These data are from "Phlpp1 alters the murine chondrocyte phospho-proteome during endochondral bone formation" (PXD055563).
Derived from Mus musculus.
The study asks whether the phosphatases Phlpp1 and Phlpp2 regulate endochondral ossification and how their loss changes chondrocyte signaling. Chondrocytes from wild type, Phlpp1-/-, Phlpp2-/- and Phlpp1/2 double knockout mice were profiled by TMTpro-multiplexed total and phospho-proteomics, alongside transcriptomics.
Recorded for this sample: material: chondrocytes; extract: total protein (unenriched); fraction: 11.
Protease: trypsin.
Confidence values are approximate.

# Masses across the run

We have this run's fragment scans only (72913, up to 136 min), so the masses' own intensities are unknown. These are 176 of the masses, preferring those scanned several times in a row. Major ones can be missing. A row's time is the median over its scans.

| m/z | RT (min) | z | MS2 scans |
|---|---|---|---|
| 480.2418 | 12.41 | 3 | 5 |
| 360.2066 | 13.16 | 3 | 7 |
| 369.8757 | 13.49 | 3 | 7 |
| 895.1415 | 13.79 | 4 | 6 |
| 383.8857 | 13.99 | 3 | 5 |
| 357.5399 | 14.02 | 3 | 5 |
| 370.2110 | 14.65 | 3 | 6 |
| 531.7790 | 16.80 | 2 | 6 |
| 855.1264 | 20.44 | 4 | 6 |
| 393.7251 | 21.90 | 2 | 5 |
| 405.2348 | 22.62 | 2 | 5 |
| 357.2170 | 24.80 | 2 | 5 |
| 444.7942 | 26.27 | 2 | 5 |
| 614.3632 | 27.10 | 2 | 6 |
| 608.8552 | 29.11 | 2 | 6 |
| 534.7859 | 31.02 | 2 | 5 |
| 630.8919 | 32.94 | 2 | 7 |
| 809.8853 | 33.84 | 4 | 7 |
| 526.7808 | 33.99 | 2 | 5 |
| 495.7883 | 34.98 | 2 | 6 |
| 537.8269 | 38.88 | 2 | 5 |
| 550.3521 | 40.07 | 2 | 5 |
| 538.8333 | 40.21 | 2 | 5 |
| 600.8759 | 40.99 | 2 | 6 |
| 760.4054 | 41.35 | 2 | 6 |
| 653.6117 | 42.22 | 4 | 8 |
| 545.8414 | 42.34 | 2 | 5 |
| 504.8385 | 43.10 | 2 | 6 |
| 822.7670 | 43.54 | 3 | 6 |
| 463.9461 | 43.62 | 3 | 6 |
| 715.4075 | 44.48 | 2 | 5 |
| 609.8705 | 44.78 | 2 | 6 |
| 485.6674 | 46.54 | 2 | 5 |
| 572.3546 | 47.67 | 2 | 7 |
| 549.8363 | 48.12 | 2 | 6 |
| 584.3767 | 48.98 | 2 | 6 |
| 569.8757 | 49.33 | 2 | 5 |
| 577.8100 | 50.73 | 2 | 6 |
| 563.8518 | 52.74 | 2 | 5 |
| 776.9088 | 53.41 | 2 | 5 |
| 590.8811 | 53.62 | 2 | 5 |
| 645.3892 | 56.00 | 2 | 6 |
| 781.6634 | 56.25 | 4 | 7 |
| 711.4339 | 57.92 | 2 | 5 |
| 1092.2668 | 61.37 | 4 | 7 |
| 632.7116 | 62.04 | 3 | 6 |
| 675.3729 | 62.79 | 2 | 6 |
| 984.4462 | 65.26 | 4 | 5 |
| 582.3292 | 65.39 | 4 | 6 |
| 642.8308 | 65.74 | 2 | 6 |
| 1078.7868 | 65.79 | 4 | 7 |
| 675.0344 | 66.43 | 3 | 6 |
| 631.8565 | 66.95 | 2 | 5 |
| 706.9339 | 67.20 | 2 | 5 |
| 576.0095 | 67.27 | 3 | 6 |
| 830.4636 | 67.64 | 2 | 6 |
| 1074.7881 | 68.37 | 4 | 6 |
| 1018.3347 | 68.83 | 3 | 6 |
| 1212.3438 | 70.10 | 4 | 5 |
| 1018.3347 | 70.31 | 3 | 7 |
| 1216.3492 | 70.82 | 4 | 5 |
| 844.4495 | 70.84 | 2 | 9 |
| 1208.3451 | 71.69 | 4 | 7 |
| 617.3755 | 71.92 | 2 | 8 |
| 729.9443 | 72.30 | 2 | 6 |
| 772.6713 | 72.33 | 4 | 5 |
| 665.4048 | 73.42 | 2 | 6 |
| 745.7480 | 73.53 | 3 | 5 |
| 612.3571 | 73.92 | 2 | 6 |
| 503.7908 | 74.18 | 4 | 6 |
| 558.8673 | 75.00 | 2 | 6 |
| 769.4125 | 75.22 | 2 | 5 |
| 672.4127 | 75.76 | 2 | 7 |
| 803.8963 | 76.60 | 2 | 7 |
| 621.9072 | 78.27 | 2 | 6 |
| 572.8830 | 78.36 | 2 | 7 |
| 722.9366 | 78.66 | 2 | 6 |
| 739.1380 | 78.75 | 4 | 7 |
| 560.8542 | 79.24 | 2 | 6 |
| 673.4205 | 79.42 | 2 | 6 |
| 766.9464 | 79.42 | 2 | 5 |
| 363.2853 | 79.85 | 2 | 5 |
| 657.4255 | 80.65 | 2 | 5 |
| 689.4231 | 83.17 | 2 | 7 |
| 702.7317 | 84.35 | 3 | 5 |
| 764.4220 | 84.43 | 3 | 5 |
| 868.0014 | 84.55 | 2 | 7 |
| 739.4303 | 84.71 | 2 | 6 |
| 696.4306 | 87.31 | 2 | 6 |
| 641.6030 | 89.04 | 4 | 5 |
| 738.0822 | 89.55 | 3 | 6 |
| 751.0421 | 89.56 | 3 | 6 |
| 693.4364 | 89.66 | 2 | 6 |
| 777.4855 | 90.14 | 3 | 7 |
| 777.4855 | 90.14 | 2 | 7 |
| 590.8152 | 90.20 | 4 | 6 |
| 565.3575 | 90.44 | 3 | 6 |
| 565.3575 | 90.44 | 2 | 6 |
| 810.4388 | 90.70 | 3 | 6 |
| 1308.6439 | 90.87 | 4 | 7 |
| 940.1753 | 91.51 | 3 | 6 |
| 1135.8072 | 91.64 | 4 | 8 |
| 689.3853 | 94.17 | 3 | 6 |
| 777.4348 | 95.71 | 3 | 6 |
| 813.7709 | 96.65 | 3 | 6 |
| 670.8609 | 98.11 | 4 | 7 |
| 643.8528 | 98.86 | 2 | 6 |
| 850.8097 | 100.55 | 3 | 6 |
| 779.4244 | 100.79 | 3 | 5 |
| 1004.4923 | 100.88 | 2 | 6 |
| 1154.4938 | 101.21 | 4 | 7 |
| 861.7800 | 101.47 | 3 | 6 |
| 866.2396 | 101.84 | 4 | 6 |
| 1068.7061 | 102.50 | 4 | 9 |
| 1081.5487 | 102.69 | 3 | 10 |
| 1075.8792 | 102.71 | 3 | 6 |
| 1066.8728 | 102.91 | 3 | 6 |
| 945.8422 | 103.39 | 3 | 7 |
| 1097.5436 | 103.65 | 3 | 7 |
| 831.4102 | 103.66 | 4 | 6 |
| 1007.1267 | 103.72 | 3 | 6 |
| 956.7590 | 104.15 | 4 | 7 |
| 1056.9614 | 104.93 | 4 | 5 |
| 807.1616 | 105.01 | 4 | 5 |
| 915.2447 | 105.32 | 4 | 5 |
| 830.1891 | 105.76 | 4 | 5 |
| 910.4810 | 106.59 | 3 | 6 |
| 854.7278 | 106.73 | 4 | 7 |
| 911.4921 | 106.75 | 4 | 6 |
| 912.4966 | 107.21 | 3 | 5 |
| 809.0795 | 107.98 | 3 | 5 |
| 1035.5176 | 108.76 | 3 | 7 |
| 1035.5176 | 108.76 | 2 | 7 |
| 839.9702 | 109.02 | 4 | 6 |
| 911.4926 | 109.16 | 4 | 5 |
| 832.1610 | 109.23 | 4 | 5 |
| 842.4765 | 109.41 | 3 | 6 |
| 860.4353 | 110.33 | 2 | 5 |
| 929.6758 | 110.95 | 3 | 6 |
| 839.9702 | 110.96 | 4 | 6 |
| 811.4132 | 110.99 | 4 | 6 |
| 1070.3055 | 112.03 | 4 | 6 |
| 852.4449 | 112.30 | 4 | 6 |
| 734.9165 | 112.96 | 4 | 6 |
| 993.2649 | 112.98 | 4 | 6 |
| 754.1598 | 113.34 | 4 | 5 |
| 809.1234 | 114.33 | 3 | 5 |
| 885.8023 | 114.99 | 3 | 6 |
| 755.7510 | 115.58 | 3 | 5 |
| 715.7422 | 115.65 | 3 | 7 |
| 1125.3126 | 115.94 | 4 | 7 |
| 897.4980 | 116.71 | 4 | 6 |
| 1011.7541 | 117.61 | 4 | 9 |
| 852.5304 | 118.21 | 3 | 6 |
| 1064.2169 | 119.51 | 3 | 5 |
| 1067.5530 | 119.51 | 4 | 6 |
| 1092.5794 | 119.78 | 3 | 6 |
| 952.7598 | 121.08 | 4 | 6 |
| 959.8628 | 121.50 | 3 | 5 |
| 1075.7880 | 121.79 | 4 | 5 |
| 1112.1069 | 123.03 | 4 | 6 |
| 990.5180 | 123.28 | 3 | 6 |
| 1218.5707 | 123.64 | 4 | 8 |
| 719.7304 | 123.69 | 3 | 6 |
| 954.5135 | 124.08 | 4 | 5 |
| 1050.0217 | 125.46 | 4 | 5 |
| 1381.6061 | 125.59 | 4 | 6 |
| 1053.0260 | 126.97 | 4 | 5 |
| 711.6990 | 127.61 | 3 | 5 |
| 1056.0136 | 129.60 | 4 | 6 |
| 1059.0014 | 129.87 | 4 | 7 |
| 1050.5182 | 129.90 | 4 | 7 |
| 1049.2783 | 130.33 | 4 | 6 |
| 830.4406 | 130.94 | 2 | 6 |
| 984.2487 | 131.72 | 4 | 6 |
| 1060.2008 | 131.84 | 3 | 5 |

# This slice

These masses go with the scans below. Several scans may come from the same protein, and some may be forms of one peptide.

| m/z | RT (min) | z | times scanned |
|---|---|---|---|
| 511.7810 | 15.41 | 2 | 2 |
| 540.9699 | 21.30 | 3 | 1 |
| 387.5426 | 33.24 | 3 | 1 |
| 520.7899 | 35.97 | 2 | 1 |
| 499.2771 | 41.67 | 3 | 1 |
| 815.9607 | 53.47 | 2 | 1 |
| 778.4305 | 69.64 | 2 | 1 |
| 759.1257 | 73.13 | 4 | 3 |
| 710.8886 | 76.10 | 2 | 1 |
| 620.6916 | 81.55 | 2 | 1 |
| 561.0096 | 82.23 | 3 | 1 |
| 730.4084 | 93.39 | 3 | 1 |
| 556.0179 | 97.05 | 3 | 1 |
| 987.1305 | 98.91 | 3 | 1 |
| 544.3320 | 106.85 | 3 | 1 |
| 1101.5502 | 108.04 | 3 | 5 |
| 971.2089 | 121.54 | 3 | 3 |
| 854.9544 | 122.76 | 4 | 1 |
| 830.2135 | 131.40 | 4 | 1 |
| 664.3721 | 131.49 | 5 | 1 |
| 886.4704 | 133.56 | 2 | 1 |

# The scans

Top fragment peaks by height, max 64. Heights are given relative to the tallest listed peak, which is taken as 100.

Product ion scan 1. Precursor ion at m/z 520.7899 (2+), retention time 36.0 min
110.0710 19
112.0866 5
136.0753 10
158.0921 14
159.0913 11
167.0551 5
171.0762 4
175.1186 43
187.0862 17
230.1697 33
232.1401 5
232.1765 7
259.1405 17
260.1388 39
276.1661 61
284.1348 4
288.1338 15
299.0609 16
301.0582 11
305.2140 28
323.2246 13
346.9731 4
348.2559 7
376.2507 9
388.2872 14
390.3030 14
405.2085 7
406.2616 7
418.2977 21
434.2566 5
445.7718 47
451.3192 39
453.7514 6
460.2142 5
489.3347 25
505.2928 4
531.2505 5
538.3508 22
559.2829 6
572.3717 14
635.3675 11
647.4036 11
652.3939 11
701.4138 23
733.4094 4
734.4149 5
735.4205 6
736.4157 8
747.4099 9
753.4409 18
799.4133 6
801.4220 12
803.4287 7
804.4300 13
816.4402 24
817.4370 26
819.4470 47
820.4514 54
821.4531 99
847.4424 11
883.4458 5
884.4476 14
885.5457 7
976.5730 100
Marked peaks: no ion series assigned
Peptide: unknown

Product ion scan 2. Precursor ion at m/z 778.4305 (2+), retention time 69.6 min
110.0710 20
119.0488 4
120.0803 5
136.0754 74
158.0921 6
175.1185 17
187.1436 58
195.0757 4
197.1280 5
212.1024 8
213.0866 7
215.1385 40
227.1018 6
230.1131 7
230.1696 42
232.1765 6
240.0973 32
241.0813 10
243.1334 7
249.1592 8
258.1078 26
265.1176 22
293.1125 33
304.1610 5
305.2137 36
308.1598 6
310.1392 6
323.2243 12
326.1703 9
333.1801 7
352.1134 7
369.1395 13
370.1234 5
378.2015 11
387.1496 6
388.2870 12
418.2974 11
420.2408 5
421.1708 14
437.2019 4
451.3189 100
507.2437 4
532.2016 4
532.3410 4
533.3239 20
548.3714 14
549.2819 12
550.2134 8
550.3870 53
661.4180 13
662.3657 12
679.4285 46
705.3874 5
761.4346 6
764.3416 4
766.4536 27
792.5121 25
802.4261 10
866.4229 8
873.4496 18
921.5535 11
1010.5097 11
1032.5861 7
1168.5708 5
Marked peaks:
- y1, 451.3189
- y2, 550.3870
- y3, 679.4285
- y4, 792.5121
- y5, 921.5535
- b2, 215.1385
- b3, 378.2015
- b4, 507.2437
- b6, 764.3416
- y3-H2O, 661.4180
- y6-NH3, 1032.5861
- b2-H2O, 197.1280
- a2, 187.1436
- int(EQ-CO), 230.1131
- int(EQ-H2O), 240.0973
- int(EI), 243.1334
- int(EQ), 258.1078
- int(YE-CO), 265.1176
- int(YE), 293.1125
- int(EQE-H2O), 369.1395
- int(EQE), 387.1496
- int(YEQ), 421.1708
- int(YEQE), 550.2134
- immonium Y, 136.0754
- cleaved tag, 305.2137
Peptide: TLYEQEIEVK(+304.21)
Probability: 0.99
Source protein: Procollagen galactosyltransferase 2 (Colgalt2, Q6NVG7)

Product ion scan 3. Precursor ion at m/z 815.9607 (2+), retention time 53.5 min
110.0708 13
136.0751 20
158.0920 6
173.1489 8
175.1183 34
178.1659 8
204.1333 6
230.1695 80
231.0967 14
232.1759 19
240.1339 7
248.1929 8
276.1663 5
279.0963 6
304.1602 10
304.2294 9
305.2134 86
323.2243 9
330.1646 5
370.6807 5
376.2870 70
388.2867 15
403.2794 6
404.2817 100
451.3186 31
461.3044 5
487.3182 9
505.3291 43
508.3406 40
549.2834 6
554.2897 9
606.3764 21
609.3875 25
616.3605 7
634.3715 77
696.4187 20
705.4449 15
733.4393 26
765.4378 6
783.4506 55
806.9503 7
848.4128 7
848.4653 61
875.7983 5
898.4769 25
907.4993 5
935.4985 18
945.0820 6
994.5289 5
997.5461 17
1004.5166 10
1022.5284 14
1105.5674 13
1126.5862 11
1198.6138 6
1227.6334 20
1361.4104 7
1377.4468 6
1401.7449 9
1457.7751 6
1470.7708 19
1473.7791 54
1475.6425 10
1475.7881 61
Marked peaks:
- y1, 451.3186
- y2, 508.3406
- y3, 609.3875
- y4, 696.4187
- y5, 783.4506
- y6, 898.4769
- y7, 997.5461
- y8, 1126.5862
- y9, 1227.6334
- b1, 404.2817
- b2, 505.3291
- b3, 634.3715
- b4, 733.4393
- b5, 848.4653
- b6, 935.4985
- b7, 1022.5284
- y5-H2O, 765.4378
- b2-H2O, 487.3182
- b3-H2O, 616.3605
- b7-H2O, 1004.5166
- b8-H2O, 1105.5674
- a1, 376.2870
- a3, 606.3764
- a4, 705.4449
- a6, 907.4993
- a7, 994.5289
- prec-H2O++, 806.9503
- int(TE), 231.0967
- int(TEV), 330.1646
- cleaved tag, 305.2134
Peptide: (+304.21)-VTEVDSSTGK(+304.21)
Probability: 0.99
Source protein: Nuclear transcription factor, X-box binding-like 1 (Nfxl1, E9Q8I7)

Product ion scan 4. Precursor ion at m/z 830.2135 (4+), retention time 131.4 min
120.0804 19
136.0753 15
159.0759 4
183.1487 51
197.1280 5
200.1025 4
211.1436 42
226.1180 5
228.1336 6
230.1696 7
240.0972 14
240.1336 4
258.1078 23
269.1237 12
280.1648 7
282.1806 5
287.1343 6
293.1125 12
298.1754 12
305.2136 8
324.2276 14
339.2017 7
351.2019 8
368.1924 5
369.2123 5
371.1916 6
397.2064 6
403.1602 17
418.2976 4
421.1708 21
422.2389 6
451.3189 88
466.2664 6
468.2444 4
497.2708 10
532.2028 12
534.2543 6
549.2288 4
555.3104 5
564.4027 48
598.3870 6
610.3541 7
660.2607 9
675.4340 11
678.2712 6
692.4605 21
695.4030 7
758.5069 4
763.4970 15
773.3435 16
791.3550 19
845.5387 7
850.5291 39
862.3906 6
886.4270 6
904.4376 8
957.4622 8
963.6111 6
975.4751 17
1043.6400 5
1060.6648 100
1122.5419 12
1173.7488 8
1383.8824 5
Marked peaks:
- y1, 451.3189
- y2, 564.4027
- y3, 692.4605
- y4, 763.4970
- y5, 850.5291
- y6, 963.6111
- y7, 1060.6648
- y8, 1173.7488
- y10, 1383.8824
- b2, 258.1078
- b3, 421.1708
- b5, 678.2712
- b6, 791.3550
- b7, 904.4376
- b8, 975.4751
- b9, 1122.5419
- y3-NH3, 675.4340
- y7-NH3, 1043.6400
- b2-H2O, 240.0972
- b3-H2O, 403.1602
- b4-H2O, 532.2028
- b5-H2O, 660.2607
- b6-H2O, 773.3435
- b7-H2O, 886.4270
- b8-H2O, 957.4622
- int(GT), 159.0759
- int(PI-CO), 183.1487
- int(AQ), 200.1025
- int(PI), 211.1436
- int(GAP), 226.1180
- int(VQ), 228.1336
- int(QGT-H2O), 269.1237
- int(PIS-H2O), 280.1648
- int(API), 282.1806
- int(QGT), 287.1343
- int(YE), 293.1125
- int(PIS), 298.1754
- int(PII), 324.2276
- int(GAPI), 339.2017
- int(PISA), 369.2123
- int(EQI), 371.1916
- int(PISAQ), 497.2708
- int(YEQI), 534.2543
- int(QYEQ), 549.2288
- int(PISAQL), 610.3541
- immonium F, 120.0804
- immonium Y, 136.0753
- cleaved tag, 305.2136
Peptide: EQYEQILAFVQGTVAEGAPIIPISAQLK(+304.21)
Probability: 0.99
Source protein: Eukaryotic translation initiation factor 2 subunit 3, X-linked (Eif2s3x, Q9Z0N1) (or a close relative)

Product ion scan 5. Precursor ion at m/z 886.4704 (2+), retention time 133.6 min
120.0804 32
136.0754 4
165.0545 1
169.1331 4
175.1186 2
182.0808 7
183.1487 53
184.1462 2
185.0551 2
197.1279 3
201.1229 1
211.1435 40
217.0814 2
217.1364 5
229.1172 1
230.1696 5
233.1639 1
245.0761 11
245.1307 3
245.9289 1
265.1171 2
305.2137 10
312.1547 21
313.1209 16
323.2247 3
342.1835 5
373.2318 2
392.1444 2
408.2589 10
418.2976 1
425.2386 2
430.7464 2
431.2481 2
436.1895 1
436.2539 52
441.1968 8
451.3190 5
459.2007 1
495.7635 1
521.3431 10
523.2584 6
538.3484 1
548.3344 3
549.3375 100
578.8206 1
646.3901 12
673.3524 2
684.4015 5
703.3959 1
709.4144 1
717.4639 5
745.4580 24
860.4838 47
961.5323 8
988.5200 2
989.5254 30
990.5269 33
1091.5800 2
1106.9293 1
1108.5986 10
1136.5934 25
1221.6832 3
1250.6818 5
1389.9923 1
Marked peaks:
- y1, 182.0808
- y2, 313.1209
- y4, 523.2584
- b1, 436.2539
- b2, 549.3375
- b3, 646.3901
- b4, 745.4580
- b5, 860.4838
- b6, 989.5254
- b7, 1136.5934
- a1, 408.2589
- a2, 521.3431
- a4, 717.4639
- a6, 961.5323
- a7, 1108.5986
- int(PV-CO), 169.1331
- int(LP-CO), 183.1487
- int(PV), 197.1279
- int(LP), 211.1435
- int(DE-CO), 217.0814
- int(IM-CO), 217.1364
- int(DE), 245.0761
- int(IM), 245.1307
- int(PVD), 312.1547
- int(PIM), 342.1835
- int(DEF), 392.1444
- int(LPVD), 425.2386
- int(PVDE), 441.1968
- immonium F, 120.0804
- immonium Y, 136.0754
- cleaved tag, 305.2137
- b6 isotope, 990.5269
Peptide: (+304.21)-MLPVDEFLPIMY
Probability: 0.99
Source protein: Procollagen galactosyltransferase 2 (Colgalt2, Q6NVG7)

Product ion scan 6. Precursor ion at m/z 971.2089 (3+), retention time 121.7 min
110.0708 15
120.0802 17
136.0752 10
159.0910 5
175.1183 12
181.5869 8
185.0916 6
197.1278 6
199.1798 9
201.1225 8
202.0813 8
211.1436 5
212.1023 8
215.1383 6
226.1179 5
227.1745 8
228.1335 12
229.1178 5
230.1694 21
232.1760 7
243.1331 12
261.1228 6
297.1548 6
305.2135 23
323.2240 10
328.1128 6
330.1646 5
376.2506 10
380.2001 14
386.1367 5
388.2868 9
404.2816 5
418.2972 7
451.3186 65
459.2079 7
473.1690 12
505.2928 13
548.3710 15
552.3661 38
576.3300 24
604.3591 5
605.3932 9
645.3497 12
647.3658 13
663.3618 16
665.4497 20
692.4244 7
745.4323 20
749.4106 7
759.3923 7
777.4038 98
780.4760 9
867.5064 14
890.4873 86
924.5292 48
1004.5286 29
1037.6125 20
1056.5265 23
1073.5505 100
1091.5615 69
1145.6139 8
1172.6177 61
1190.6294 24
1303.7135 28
Marked peaks:
- y1, 451.3186
- y2, 552.3661
- y3, 665.4497
- y4, 780.4760
- y5, 867.5064
- y6, 924.5292
- y7, 1037.6125
- b1, 376.2506
- b2, 505.2928
- b3, 576.3300
- b4, 663.3618
- b5, 777.4038
- b6, 890.4873
- b7, 1004.5286
- b8, 1091.5615
- b9, 1190.6294
- b10, 1303.7135
- b4-H2O, 645.3497
- b5-H2O, 759.3923
- b8-H2O, 1073.5505
- b9-H2O, 1172.6177
- a5, 749.4106
- int(LT-H2O), 197.1278
- int(II-CO), 199.1798
- int(DI-CO), 201.1225
- int(SN), 202.0813
- int(LT), 215.1383
- int(II), 227.1745
- int(NI), 228.1335
- int(DI), 229.1178
- int(IE), 243.1331
- int(TDI), 330.1646
- int(IETD), 459.2079
- cleaved tag, 305.2135
Peptide: (+304.21)-AEASNINSVIIETDIIGSDLTK(+304.21)
Probability: 0.99
Source protein: Zinc finger MYM-type protein 2 (Zmym2, Q9CU65)

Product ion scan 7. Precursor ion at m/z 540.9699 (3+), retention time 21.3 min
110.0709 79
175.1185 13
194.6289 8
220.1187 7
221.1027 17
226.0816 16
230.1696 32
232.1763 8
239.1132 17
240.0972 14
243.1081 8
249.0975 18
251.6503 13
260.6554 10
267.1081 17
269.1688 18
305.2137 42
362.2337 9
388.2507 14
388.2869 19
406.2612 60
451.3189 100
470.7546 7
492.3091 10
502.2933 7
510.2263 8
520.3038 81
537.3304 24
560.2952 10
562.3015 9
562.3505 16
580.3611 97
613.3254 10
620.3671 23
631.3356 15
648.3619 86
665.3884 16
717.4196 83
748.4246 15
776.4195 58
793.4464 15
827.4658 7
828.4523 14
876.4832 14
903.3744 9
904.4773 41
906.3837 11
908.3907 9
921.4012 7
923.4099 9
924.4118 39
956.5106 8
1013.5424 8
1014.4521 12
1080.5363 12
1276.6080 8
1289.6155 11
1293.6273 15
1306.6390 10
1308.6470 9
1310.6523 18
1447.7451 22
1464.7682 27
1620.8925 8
Marked peaks:
- y1, 451.3189
- y2, 580.3611
- y3, 717.4196
- b1, 406.2612
- b2, 520.3038
- b3, 648.3619
- b4, 776.4195
- b5, 904.4773
- y2-H2O, 562.3505
- y4-H2O, 827.4658
- y4-NH3, 828.4523
- y5-NH3, 956.5106
- b2-H2O, 502.2933
- b3-NH3, 631.3356
- a2, 492.3091
- a3, 620.3671
- a4, 748.4246
- a5, 876.4832
- prec, 1620.8925
- int(HE-CO), 239.1132
- int(NQ), 243.1081
- int(HE-H2O), 249.0975
- int(HE), 267.1081
- immonium H, 110.0709
- cleaved tag, 305.2137
Peptide: (+304.21)-TNQQQHEK(+304.21)
Probability: 0.99
Source protein: PAX3- and PAX7-binding protein 1 (Paxbp1, P58501)

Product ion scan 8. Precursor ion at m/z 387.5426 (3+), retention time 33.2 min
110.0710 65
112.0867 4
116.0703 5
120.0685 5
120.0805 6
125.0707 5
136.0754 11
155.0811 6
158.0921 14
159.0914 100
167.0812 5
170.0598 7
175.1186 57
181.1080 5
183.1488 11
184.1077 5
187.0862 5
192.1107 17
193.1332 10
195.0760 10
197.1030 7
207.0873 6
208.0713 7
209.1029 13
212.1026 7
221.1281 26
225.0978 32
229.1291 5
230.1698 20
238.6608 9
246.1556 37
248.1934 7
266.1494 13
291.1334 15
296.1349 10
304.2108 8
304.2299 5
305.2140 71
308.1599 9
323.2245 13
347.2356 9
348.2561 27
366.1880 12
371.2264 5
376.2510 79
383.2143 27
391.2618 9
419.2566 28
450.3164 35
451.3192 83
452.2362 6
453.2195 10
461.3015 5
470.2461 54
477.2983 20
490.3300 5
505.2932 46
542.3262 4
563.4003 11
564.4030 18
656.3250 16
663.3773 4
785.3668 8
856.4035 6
Marked peaks:
- y1, 175.1186
- y2, 246.1556
- y3, 383.2143
- y3++, 192.1107
- y4, 470.2461
- y5, 656.3250
- y6, 785.3668
- b1, 376.2510
- b2, 505.2932
- y1-NH3, 158.0921
- y2-NH3, 229.1291
- y3-NH3, 366.1880
- y4-H2O, 452.2362
- y4-NH3, 453.2195
- a1, 348.2561
- a2, 477.2983
- a3, 663.3773
- int(HA-CO), 181.1080
- int(SH-CO), 197.1030
- int(SH-H2O), 207.0873
- int(HA), 209.1029
- int(SH), 225.0978
- int(SHA), 296.1349
- immonium H, 110.0710
- immonium R-NH3, 112.0867
- immonium W, 159.0914
- cleaved tag, 305.2140
Peptide: (+304.21)-AEWSHAR
Probability: 0.99
Source protein: Conserved oligomeric Golgi complex subunit 5 (Cog5, Q8C0L8)

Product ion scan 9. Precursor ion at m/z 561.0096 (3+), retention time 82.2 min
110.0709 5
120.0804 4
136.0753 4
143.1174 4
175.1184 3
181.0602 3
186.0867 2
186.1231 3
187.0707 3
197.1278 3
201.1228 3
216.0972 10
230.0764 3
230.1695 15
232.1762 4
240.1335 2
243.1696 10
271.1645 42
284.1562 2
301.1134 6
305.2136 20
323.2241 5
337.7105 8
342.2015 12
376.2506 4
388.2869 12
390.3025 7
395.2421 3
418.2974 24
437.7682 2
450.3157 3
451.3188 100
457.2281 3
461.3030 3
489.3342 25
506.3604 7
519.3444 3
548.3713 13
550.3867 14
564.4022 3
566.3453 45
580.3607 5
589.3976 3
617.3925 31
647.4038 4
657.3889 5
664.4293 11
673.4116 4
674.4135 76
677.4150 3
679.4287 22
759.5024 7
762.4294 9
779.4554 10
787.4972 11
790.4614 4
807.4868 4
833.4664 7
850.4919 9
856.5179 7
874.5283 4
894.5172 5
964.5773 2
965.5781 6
Marked peaks:
- y1, 451.3188
- y2, 566.3453
- y3, 679.4287
- y4, 807.4868
- y5, 894.5172
- b1, 418.2974
- b2, 489.3342
- b3, 617.3925
- b4, 674.4135
- b5, 787.4972
- b6, 874.5283
- y4-NH3, 790.4614
- y4-H2O++, 395.2421
- b4-NH3, 657.3889
- b6-H2O, 856.5179
- a1, 390.3025
- a3, 589.3976
- a5, 759.5024
- int(QG), 186.0867
- int(IS), 201.1228
- int(SQ), 216.0972
- cleaved tag, 305.2136
Peptide: (+304.21)-LAQGISQLDK(+304.21)
Probability: 0.99
Source protein: Conserved oligomeric Golgi complex subunit 5 (Cog5, Q8C0L8)

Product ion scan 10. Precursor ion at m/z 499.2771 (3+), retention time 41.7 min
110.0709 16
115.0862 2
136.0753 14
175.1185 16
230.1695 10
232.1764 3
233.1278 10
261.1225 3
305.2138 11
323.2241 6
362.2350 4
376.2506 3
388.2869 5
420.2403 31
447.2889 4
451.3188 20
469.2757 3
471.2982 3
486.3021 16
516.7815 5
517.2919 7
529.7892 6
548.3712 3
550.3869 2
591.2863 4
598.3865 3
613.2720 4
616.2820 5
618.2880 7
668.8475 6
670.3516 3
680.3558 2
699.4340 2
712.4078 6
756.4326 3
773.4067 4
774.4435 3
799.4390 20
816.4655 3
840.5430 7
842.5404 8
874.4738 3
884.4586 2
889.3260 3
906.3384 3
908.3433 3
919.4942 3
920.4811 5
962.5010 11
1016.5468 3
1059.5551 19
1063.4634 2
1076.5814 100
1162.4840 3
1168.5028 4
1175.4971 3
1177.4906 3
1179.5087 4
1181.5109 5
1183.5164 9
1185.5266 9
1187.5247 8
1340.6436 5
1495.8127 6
Marked peaks:
- y1, 175.1185
- y4, 486.3021
- y7, 816.4655
- y9, 1076.5814
- b1, 420.2403
- b2, 517.2919
- b3, 680.3558
- y4-NH3, 469.2757
- y6-NH3, 712.4078
- y7-NH3, 799.4390
- y8-NH3, 962.5010
- y9-NH3, 1059.5551
- y9-H2O++, 529.7892
- prec, 1495.8127
- int(PY-CO), 233.1278
- int(PY), 261.1225
- int(PYSSR), 591.2863
- immonium Y, 136.0753
- cleaved tag, 305.2138
Peptide: (+304.21)-DPYSSRPLTR
Probability: 0.98
Source protein: Procollagen galactosyltransferase 2 (Colgalt2, Q6NVG7)

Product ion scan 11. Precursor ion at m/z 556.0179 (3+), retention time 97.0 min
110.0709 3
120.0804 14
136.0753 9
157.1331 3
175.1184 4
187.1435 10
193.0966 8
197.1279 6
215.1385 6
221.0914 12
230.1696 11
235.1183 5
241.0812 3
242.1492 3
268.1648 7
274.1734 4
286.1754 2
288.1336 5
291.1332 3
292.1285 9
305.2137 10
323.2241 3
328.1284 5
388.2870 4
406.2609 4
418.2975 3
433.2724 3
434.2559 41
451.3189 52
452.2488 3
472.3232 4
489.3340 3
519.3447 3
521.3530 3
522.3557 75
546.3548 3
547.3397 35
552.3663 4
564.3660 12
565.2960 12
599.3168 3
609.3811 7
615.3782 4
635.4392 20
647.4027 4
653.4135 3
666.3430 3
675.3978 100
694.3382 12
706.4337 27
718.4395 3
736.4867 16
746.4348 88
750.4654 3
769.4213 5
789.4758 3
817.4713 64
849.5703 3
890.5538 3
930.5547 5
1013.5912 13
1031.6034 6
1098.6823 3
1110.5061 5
Marked peaks:
- y1, 451.3189
- y2, 522.3557
- y3, 635.4392
- y4, 736.4867
- y5, 849.5703
- b1, 434.2559
- b2, 547.3397
- b3, 675.3978
- b4, 746.4348
- b5, 817.4713
- b6, 930.5547
- b7, 1031.6034
- b7-H2O, 1013.5912
- a1, 406.2609
- a2, 519.3447
- a3, 647.4027
- a4, 718.4395
- a5, 789.4758
- int(LT-CO), 187.1435
- int(LT-H2O), 197.1279
- int(LT), 215.1385
- int(IQ), 242.1492
- int(ALT-H2O), 268.1648
- int(ALT), 286.1754
- cleaved tag, 305.2137
Peptide: (+304.21)-EIQAALTLAK(+304.21)
Probability: 0.99
Source protein: 3-hydroxyacyl-CoA dehydrogenase type-2 (Hsd17b10, O08756)

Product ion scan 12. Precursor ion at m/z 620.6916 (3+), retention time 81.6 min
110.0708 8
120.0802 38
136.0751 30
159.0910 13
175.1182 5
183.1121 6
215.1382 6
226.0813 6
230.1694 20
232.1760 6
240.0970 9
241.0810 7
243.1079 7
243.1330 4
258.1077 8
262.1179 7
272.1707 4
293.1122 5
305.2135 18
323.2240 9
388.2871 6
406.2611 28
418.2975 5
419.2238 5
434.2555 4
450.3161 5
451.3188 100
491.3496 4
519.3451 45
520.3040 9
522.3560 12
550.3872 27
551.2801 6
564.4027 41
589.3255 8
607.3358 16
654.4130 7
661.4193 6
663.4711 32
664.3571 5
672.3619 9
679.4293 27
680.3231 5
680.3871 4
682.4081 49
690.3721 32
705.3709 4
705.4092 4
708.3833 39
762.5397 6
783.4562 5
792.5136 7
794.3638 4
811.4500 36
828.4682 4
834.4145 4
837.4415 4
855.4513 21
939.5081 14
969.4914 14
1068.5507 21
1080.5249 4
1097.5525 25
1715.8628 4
Compared with scan 2, this peptide measures about 304.21 Da heavier. Recurring here: scan 2's y1, y2, y3 and y4. Shifted by that mass: scan 2's b2 to 519.3451, b3 to 682.4081, b4 to 811.4500, b6 to 1068.5507.
Marked peaks:
- y1, 451.3188
- y2, 550.3872
- y3, 679.4293
- y4, 792.5136
- b1, 406.2611
- b2, 519.3451
- b3, 682.4081
- b4, 811.4500
- b5, 939.5081
- b6, 1068.5507
- y3-H2O, 661.4193
- a2, 491.3496
- a3, 654.4130
- a4, 783.4562
- int(EI-CO), 215.1382
- int(EQ-H2O), 240.0970
- int(EI), 243.1330
- int(EQ), 258.1077
- int(YE), 293.1122
- immonium Y, 136.0751
- cleaved tag, 305.2135
Peptide: (+304.21)-TLYEQEIEVK(+304.21)
Probability: 0.99
Source protein: Procollagen galactosyltransferase 2 (Colgalt2, Q6NVG7)
Looks chimeric with: (+304.21)-TNSTFNQVVLK(+304.21) [z=3] - b2 520.3040, y2 564.4027, b3 607.3358, y3 663.4711, b4 708.3833, y4 762.5397, b5 855.4513, b6 969.4914, b7 1097.5525

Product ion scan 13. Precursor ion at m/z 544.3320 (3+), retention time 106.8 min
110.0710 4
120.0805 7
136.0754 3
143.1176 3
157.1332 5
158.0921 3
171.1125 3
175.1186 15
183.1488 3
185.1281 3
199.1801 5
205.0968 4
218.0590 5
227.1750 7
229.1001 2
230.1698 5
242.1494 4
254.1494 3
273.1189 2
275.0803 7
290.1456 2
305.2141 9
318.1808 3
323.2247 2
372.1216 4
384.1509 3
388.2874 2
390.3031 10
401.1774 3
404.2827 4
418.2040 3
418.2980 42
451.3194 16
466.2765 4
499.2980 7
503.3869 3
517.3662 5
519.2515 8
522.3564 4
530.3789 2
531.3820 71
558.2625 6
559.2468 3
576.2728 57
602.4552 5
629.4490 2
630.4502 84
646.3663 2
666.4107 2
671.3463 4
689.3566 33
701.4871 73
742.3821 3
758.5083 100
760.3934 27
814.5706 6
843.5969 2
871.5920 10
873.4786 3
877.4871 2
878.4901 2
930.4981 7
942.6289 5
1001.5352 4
Marked peaks:
- y1, 175.1186
- y2, 290.1456
- y3, 418.2040
- y4, 519.2515
- y5, 576.2728
- y6, 689.3566
- y7, 760.3934
- y8, 873.4786
- y9, 930.4981
- y10, 1001.5352
- b1, 418.2980
- b2, 531.3820
- b3, 630.4502
- b4, 701.4871
- b5, 758.5083
- b6, 871.5920
- b7, 942.6289
- y1-NH3, 158.0921
- y2-NH3, 273.1189
- y3-NH3, 401.1774
- y5-H2O, 558.2625
- y5-NH3, 559.2468
- y6-H2O, 671.3463
- y7-H2O, 742.3821
- a1, 390.3031
- a2, 503.3869
- a3, 602.4552
- a6, 843.5969
- int(VA-CO), 143.1176
- int(LA-CO), 157.1332
- int(VA), 171.1125
- int(LA), 185.1281
- int(AGL), 242.1494
- cleaved tag, 305.2141
Peptide: (+304.21)-ILVAGLALGTQDR
Probability: 0.99
Source protein: Protein YIF1B (Yif1b, Q9CX30)

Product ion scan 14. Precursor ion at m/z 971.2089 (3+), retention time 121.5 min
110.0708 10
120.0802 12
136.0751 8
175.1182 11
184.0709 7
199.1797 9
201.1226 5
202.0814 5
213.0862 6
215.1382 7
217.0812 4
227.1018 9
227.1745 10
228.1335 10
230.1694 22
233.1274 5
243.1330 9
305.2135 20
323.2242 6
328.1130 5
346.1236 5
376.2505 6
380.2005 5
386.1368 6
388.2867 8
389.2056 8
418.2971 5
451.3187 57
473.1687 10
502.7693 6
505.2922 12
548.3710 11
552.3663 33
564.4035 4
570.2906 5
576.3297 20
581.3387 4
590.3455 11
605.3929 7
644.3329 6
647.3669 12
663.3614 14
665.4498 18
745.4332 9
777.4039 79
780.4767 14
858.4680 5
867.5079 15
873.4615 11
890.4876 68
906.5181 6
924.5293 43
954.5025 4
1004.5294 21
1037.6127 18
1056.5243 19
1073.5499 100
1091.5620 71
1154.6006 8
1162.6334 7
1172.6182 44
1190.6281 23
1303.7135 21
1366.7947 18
The same precursor as scan 6 and at about the same time. Shared peaks include that scan's b10, y1, y2, y3, y4, y5, y6 and y7.
Marked peaks:
- y1, 451.3187
- y2, 552.3663
- y3, 665.4498
- y4, 780.4767
- y5, 867.5079
- y6, 924.5293
- y7, 1037.6127
- b1, 376.2505
- b2, 505.2922
- b3, 576.3297
- b4, 663.3614
- b5, 777.4039
- b6, 890.4876
- b7, 1004.5294
- b8, 1091.5620
- b9, 1190.6281
- b10, 1303.7135
- y6-H2O, 906.5181
- b6-NH3, 873.4615
- b8-H2O, 1073.5499
- b9-H2O, 1172.6182
- a9, 1162.6334
- int(SN-H2O), 184.0709
- int(II-CO), 199.1797
- int(SN), 202.0814
- int(LT), 215.1382
- int(TD), 217.0812
- int(II), 227.1745
- int(NI), 228.1335
- int(IE), 243.1330
- int(ETD-H2O), 328.1130
- int(ETD), 346.1236
- cleaved tag, 305.2135
Peptide: (+304.21)-AEASNINSVIIETDIIGSDLTK(+304.21)
Probability: 0.99
Source protein: Zinc finger MYM-type protein 2 (Zmym2, Q9CU65)

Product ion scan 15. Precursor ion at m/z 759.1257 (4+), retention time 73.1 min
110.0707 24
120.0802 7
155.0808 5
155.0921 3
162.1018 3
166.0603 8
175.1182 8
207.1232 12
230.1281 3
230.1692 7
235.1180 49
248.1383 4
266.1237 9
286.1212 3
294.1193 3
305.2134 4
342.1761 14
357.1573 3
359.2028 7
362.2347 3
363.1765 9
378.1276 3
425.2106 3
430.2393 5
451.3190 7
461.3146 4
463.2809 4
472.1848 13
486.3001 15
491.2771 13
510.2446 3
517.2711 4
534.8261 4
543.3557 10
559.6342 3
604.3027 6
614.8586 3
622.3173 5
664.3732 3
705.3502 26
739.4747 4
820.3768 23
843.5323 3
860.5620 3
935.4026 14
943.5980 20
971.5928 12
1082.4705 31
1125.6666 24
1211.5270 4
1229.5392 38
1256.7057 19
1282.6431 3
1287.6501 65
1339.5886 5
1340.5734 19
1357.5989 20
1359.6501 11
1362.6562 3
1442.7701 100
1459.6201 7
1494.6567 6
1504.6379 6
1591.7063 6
Marked peaks:
- y1, 175.1182
- y3, 359.2028
- y4, 430.2393
- y5, 517.2711
- y6, 604.3027
- y7, 705.3502
- y8, 820.3768
- y9, 935.4026
- y10, 1082.4705
- y11, 1229.5392
- y12, 1357.5989
- y13, 1494.6567
- y14, 1591.7063
- b1, 461.3146
- b5, 843.5323
- b6, 971.5928
- b6++, 486.3001
- b7++, 534.8261
- b8, 1125.6666
- b9, 1256.7057
- b10++, 664.3732
- b11, 1442.7701
- b13+++, 559.6342
- y3-NH3, 342.1761
- y11-H2O, 1211.5270
- y12-H2O, 1339.5886
- y12-NH3, 1340.5734
- b2-NH3, 543.3557
- b4-NH3, 739.4747
- a6, 943.5980
- int(PG), 155.0808
- int(PH-CO), 207.1232
- int(PH), 235.1180
- int(HQ), 266.1237
- int(PGM), 286.1212
- int(PGMA), 357.1573
- int(PHQ), 363.1765
- int(FDD), 378.1276
- int(PGMAD), 472.1848
- int(PHQF), 510.2446
- immonium H, 110.0707
- immonium F, 120.0802
- cleaved tag, 305.2134
Peptide: (+304.21)-RVPVSQPGMADPHQFFDDTSSAPSR
Probability: 0.99
Source protein: Protein YIF1B (Yif1b, Q9CX30)

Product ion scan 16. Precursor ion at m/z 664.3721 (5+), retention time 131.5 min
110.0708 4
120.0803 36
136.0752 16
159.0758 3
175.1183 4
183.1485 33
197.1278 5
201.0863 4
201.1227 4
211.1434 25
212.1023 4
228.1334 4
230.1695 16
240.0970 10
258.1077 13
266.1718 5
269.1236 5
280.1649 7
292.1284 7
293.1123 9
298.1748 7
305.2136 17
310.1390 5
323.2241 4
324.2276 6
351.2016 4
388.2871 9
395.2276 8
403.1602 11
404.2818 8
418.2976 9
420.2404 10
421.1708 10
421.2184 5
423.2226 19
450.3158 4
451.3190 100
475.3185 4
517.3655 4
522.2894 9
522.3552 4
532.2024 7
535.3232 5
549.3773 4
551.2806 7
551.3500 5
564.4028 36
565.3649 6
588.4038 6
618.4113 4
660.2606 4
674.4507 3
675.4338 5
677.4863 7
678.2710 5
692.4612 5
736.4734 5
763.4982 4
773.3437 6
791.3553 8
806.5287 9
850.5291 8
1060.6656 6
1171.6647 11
Same neutral mass as scan 4, in a different charge state and at about the same time. The peaks in common include scan 4's b5, b6, y1, y2, y3, y4, y5 and y7.
Marked peaks:
- y1, 451.3190
- y2, 564.4028
- y3, 692.4612
- y4, 763.4982
- y5, 850.5291
- y7, 1060.6656
- b2, 258.1077
- b3, 421.1708
- b5, 678.2710
- b6, 791.3553
- y3-H2O, 674.4507
- y3-NH3, 675.4338
- b2-H2O, 240.0970
- b3-H2O, 403.1602
- b4-H2O, 532.2024
- b5-H2O, 660.2606
- b6-H2O, 773.3437
- int(GT), 159.0758
- int(PI-CO), 183.1485
- int(AE), 201.0863
- int(TV), 201.1227
- int(PI), 211.1434
- int(VQ), 228.1334
- int(PIS-H2O), 280.1649
- int(QY), 292.1284
- int(YE), 293.1123
- int(PIS), 298.1748
- int(PII), 324.2276
- immonium F, 120.0803
- immonium Y, 136.0752
- cleaved tag, 305.2136
Peptide: EQYEQILAFVQGTVAEGAPIIPISAQLK(+304.21)
Probability: 0.90
Source protein: Eukaryotic translation initiation factor 2 subunit 3, X-linked (Eif2s3x, Q9Z0N1) (or a close relative)

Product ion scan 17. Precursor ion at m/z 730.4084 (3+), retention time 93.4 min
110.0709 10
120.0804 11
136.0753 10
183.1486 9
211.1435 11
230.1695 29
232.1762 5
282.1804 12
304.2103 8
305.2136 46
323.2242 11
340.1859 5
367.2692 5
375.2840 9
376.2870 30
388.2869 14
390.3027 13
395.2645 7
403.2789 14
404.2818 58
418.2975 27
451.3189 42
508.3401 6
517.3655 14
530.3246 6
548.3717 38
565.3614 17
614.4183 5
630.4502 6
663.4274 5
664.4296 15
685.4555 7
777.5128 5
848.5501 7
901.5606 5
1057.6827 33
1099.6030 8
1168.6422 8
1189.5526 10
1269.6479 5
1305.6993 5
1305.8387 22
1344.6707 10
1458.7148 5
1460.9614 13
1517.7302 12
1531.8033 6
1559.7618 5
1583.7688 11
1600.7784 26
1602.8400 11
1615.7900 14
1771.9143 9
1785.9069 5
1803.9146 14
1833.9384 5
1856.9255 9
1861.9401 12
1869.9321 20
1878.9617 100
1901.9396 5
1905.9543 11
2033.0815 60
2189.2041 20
Marked peaks:
- y1, 451.3189
- y9, 1344.6707
- y10, 1458.7148
- y11, 1559.7618
- y13, 1771.9143
- b1, 418.2975
- b2, 517.3655
- b3, 630.4502
- a1, 390.3027
- prec, 2189.2041
- cleaved tag, 305.2136
Peptide: (+304.21)-IVLTNPVC(+57.02)TEVGEK(+304.21), carrying a sodium ion in place of a proton (+21.982 Da) at an undetermined site
Probability: 0.40
Source protein: Eukaryotic translation initiation factor 2 subunit 3, X-linked (Eif2s3x, Q9Z0N1) (or a close relative), if the peptide is right

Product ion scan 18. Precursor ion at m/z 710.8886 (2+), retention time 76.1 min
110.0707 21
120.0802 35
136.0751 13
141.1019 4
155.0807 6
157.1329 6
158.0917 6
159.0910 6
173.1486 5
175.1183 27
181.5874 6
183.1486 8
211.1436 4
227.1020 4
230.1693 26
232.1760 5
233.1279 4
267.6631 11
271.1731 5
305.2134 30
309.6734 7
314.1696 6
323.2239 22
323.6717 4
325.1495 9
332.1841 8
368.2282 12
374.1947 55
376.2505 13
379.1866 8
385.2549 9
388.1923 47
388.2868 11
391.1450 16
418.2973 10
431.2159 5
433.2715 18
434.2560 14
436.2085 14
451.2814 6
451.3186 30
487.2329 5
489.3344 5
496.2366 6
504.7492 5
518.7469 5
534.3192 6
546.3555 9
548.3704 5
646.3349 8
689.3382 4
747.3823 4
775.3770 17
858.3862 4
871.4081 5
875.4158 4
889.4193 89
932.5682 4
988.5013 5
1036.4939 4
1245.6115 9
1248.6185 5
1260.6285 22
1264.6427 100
Marked peaks:
- y1, 175.1183
- y3, 385.2549
- y6, 689.3382
- y7, 875.4158
- y8, 988.5013
- b1, 433.2715
- b2, 546.3555
- y1-NH3, 158.0917
- y2-NH3, 271.1731
- y3-NH3, 368.2282
- y7-NH3, 858.3862
- immonium W, 159.0910
- cleaved tag, 305.2134
Peptide: (+304.21)-QIWC(+57.02)GSPIR
Probability: 0.90
Source protein: Ribosomal oxygenase 2 (Riox2, Q8CD15)

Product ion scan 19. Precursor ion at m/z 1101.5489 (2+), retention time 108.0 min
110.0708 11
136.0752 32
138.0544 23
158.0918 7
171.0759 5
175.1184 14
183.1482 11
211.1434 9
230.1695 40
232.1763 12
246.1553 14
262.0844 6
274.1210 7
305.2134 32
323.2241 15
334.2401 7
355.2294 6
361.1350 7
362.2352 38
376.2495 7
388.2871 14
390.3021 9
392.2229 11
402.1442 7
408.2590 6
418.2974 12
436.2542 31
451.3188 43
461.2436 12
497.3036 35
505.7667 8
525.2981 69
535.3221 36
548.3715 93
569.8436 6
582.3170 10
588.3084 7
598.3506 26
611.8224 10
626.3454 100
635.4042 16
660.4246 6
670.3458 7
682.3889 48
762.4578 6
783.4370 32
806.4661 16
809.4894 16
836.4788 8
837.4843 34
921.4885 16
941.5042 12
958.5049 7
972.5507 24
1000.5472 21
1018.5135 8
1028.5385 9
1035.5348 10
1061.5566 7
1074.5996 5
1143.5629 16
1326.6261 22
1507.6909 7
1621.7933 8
Marked peaks: no ion series assigned
Peptide: unidentified

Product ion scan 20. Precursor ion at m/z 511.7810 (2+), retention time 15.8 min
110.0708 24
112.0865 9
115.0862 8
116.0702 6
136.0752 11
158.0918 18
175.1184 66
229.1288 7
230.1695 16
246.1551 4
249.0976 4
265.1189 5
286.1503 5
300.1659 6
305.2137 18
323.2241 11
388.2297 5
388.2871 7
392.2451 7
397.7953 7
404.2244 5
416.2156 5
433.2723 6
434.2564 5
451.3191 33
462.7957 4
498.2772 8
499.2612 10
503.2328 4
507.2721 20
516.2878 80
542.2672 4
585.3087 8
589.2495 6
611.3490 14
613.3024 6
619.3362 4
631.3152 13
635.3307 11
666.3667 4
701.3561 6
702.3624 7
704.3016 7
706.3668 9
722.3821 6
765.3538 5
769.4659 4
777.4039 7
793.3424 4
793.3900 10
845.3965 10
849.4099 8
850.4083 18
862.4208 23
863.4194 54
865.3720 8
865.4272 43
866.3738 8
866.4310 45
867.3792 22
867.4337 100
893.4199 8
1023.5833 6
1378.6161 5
Marked peaks:
- y1, 175.1184
- y2, 246.1551
- y4, 388.2297
- y5, 516.2878
- y6, 631.3152
- b1, 392.2451
- b2, 507.2721
- b3, 635.3307
- b4, 706.3668
- b5, 777.4039
- y1-NH3, 158.0918
- y2-NH3, 229.1288
- y3-NH3, 300.1659
- y5-NH3, 499.2612
- immonium R-NH3, 112.0865
- cleaved tag, 305.2137
Peptide: (+304.21)-SN(+0.98)QAAAR
Probability: 0.99
Source protein: Nuclear transcription factor, X-box binding-like 1 (Nfxl1, E9Q8I7)

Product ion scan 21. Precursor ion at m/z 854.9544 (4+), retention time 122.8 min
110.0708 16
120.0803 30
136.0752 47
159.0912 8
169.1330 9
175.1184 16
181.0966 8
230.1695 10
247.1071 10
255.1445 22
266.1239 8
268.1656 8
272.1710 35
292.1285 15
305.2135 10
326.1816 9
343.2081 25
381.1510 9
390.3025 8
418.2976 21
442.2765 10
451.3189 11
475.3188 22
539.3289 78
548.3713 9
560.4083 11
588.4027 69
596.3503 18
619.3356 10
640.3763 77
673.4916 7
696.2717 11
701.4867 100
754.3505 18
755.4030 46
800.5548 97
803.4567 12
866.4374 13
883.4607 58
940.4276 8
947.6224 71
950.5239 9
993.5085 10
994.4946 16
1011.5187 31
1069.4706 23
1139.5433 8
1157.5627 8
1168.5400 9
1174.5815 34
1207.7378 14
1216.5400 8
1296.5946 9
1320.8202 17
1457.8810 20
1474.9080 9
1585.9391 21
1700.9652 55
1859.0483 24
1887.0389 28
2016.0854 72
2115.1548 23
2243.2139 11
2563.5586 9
Marked peaks:
- y1, 175.1184
- y2, 272.1710
- y3, 343.2081
- y4, 442.2765
- y5, 539.3289
- y6, 640.3763
- y7, 755.4030
- y8, 883.4607
- y9, 1011.5187
- y10, 1174.5815
- b1, 418.2976
- b2, 475.3188
- b3, 588.4027
- b4, 701.4867
- b5, 800.5548
- b6, 947.6224
- b8, 1207.7378
- b9, 1320.8202
- b10, 1457.8810
- b11, 1585.9391
- b12, 1700.9652
- b13, 1887.0389
- b14, 2016.0854
- b15, 2115.1548
- b16, 2243.2139
- y2-NH3, 255.1445
- y3-NH3, 326.1816
- y8-NH3, 866.4374
- y9-H2O, 993.5085
- y9-NH3, 994.4946
- y10-NH3, 1157.5627
- a1, 390.3025
- a3, 560.4083
- a4, 673.4916
- a13, 1859.0483
- int(HQ), 266.1239
- int(PVA), 268.1656
- int(QY), 292.1285
- int(HQD), 381.1510
- int(PYLHQD), 754.3505
- immonium H, 110.0708
- immonium F, 120.0803
- immonium Y, 136.0752
- immonium W, 159.0912
- cleaved tag, 305.2135
Peptide: (+304.21)-LGLLVFPYLHQDWEVQYQQDTPVAPR
Probability: 0.99
Source protein: Protein YIF1B (Yif1b, Q9CX30)

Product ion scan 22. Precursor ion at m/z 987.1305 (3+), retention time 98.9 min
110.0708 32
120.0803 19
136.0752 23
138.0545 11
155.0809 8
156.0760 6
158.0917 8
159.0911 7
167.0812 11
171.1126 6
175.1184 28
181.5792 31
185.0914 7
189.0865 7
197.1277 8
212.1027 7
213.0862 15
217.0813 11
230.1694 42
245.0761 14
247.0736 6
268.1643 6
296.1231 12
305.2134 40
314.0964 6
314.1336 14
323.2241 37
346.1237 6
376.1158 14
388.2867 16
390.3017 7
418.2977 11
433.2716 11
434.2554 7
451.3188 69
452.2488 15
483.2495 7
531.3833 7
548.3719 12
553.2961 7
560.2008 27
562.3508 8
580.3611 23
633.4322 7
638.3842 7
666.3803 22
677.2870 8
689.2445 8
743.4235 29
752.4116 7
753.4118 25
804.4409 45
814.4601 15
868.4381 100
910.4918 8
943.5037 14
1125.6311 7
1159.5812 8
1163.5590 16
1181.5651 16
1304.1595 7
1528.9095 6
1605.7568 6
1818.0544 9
Marked peaks:
- y1, 451.3188
- y2, 580.3611
- y3, 743.4235
- y4, 814.4601
- y5, 943.5037
- y7, 1159.5812
- b1, 452.2488
- b2, 553.2961
- b3, 666.3803
- b4, 753.4118
- b5, 868.4381
- b8, 1181.5651
- y2-H2O, 562.3508
- b5-CH4SO, 804.4409
- b8-H2O, 1163.5590
- b12-CH4SO, 1605.7568
- a3, 638.3842
- int(PSE-H2O), 296.1231
- int(PSE), 314.1336
- int(SEE), 346.1237
- int(EMD), 376.1158
- int(PSEMD), 560.2008
- int(PSEMDE), 689.2445
- immonium Y, 136.0752
- cleaved tag, 305.2134
Peptide: (+304.21)-M(+15.99)TLSDPSEMDELMSEEAYEK(+304.21)
Probability: 0.99
Source protein: Glycine cleavage system H protein, mitochondrial (Gcsh, Q91WK5)

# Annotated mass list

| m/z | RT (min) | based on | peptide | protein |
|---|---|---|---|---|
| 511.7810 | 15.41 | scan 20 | (+304.21)-SN(+0.98)QAAAR | Nfxl1 |
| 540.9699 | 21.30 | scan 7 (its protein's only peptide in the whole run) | (+304.21)-TNQQQHEK(+304.21) | Paxbp1 (rests on one peptide) |
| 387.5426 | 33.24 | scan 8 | (+304.21)-AEWSHAR | Cog5 |
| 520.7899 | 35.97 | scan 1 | unknown | - |
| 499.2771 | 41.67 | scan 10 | (+304.21)-DPYSSRPLTR | Colgalt2 |
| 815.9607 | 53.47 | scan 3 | (+304.21)-VTEVDSSTGK(+304.21) | Nfxl1 |
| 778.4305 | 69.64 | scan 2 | TLYEQEIEVK(+304.21) | Colgalt2 |
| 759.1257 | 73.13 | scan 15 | (+304.21)-RVPVSQPGMADPHQFFDDTSSAPSR | Yif1b |
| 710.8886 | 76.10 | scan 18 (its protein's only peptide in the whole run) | (+304.21)-QIWC(+57.02)GSPIR | Riox2 (rests on one peptide) |
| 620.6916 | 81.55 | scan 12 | (+304.21)-TLYEQEIEVK(+304.21) | Colgalt2 |
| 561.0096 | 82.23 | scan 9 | (+304.21)-LAQGISQLDK(+304.21) | Cog5 |
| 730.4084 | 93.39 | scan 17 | (+304.21)-IVLTNPVC(+57.02)TEVGEK(+304.21) and a sodium ion in place of a proton (+21.982 Da), position not fixed by the fragments (only a guess) | Eif2s3x (or a close relative), if the peptide is right |
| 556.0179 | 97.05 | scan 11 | (+304.21)-EIQAALTLAK(+304.21) | Hsd17b10 |
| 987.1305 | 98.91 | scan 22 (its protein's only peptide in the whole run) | (+304.21)-M(+15.99)TLSDPSEMDELMSEEAYEK(+304.21) | Gcsh (rests on one peptide) |
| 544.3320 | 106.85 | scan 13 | (+304.21)-ILVAGLALGTQDR | Yif1b |
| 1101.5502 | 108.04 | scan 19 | unknown | - |
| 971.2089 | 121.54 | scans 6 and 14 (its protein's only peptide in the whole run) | (+304.21)-AEASNINSVIIETDIIGSDLTK(+304.21) | Zmym2 (rests on one peptide) |
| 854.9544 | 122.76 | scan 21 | (+304.21)-LGLLVFPYLHQDWEVQYQQDTPVAPR | Yif1b |
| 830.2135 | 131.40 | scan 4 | EQYEQILAFVQGTVAEGAPIIPISAQLK(+304.21) | Eif2s3x (or a close relative) |
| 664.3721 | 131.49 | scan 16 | EQYEQILAFVQGTVAEGAPIIPISAQLK(+304.21) | Eif2s3x (or a close relative) |
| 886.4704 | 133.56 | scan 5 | (+304.21)-MLPVDEFLPIMY | Colgalt2 |

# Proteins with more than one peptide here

- Scans 2, 5, 10 and 12: 3 peptides of Procollagen galactosyltransferase 2 (Colgalt2, Q6NVG7). These scans cover residues 361-370, 398-407 and 518-529 of its 625 residues.
- Scans 3 and 20: 2 peptides of Nuclear transcription factor, X-box binding-like 1 (Nfxl1, E9Q8I7). These scans cover residues 98-104 and 689-698 of its 918 residues.
- Scans 8 and 9: 2 peptides of Conserved oligomeric Golgi complex subunit 5 (Cog5, Q8C0L8). These scans cover residues 64-73 and 767-773 of its 829 residues.
- Scans 13, 15 and 21: 3 peptides of Protein YIF1B (Yif1b, Q9CX30). These scans cover residues 23-47, 121-146 and 165-177 of its 311 residues.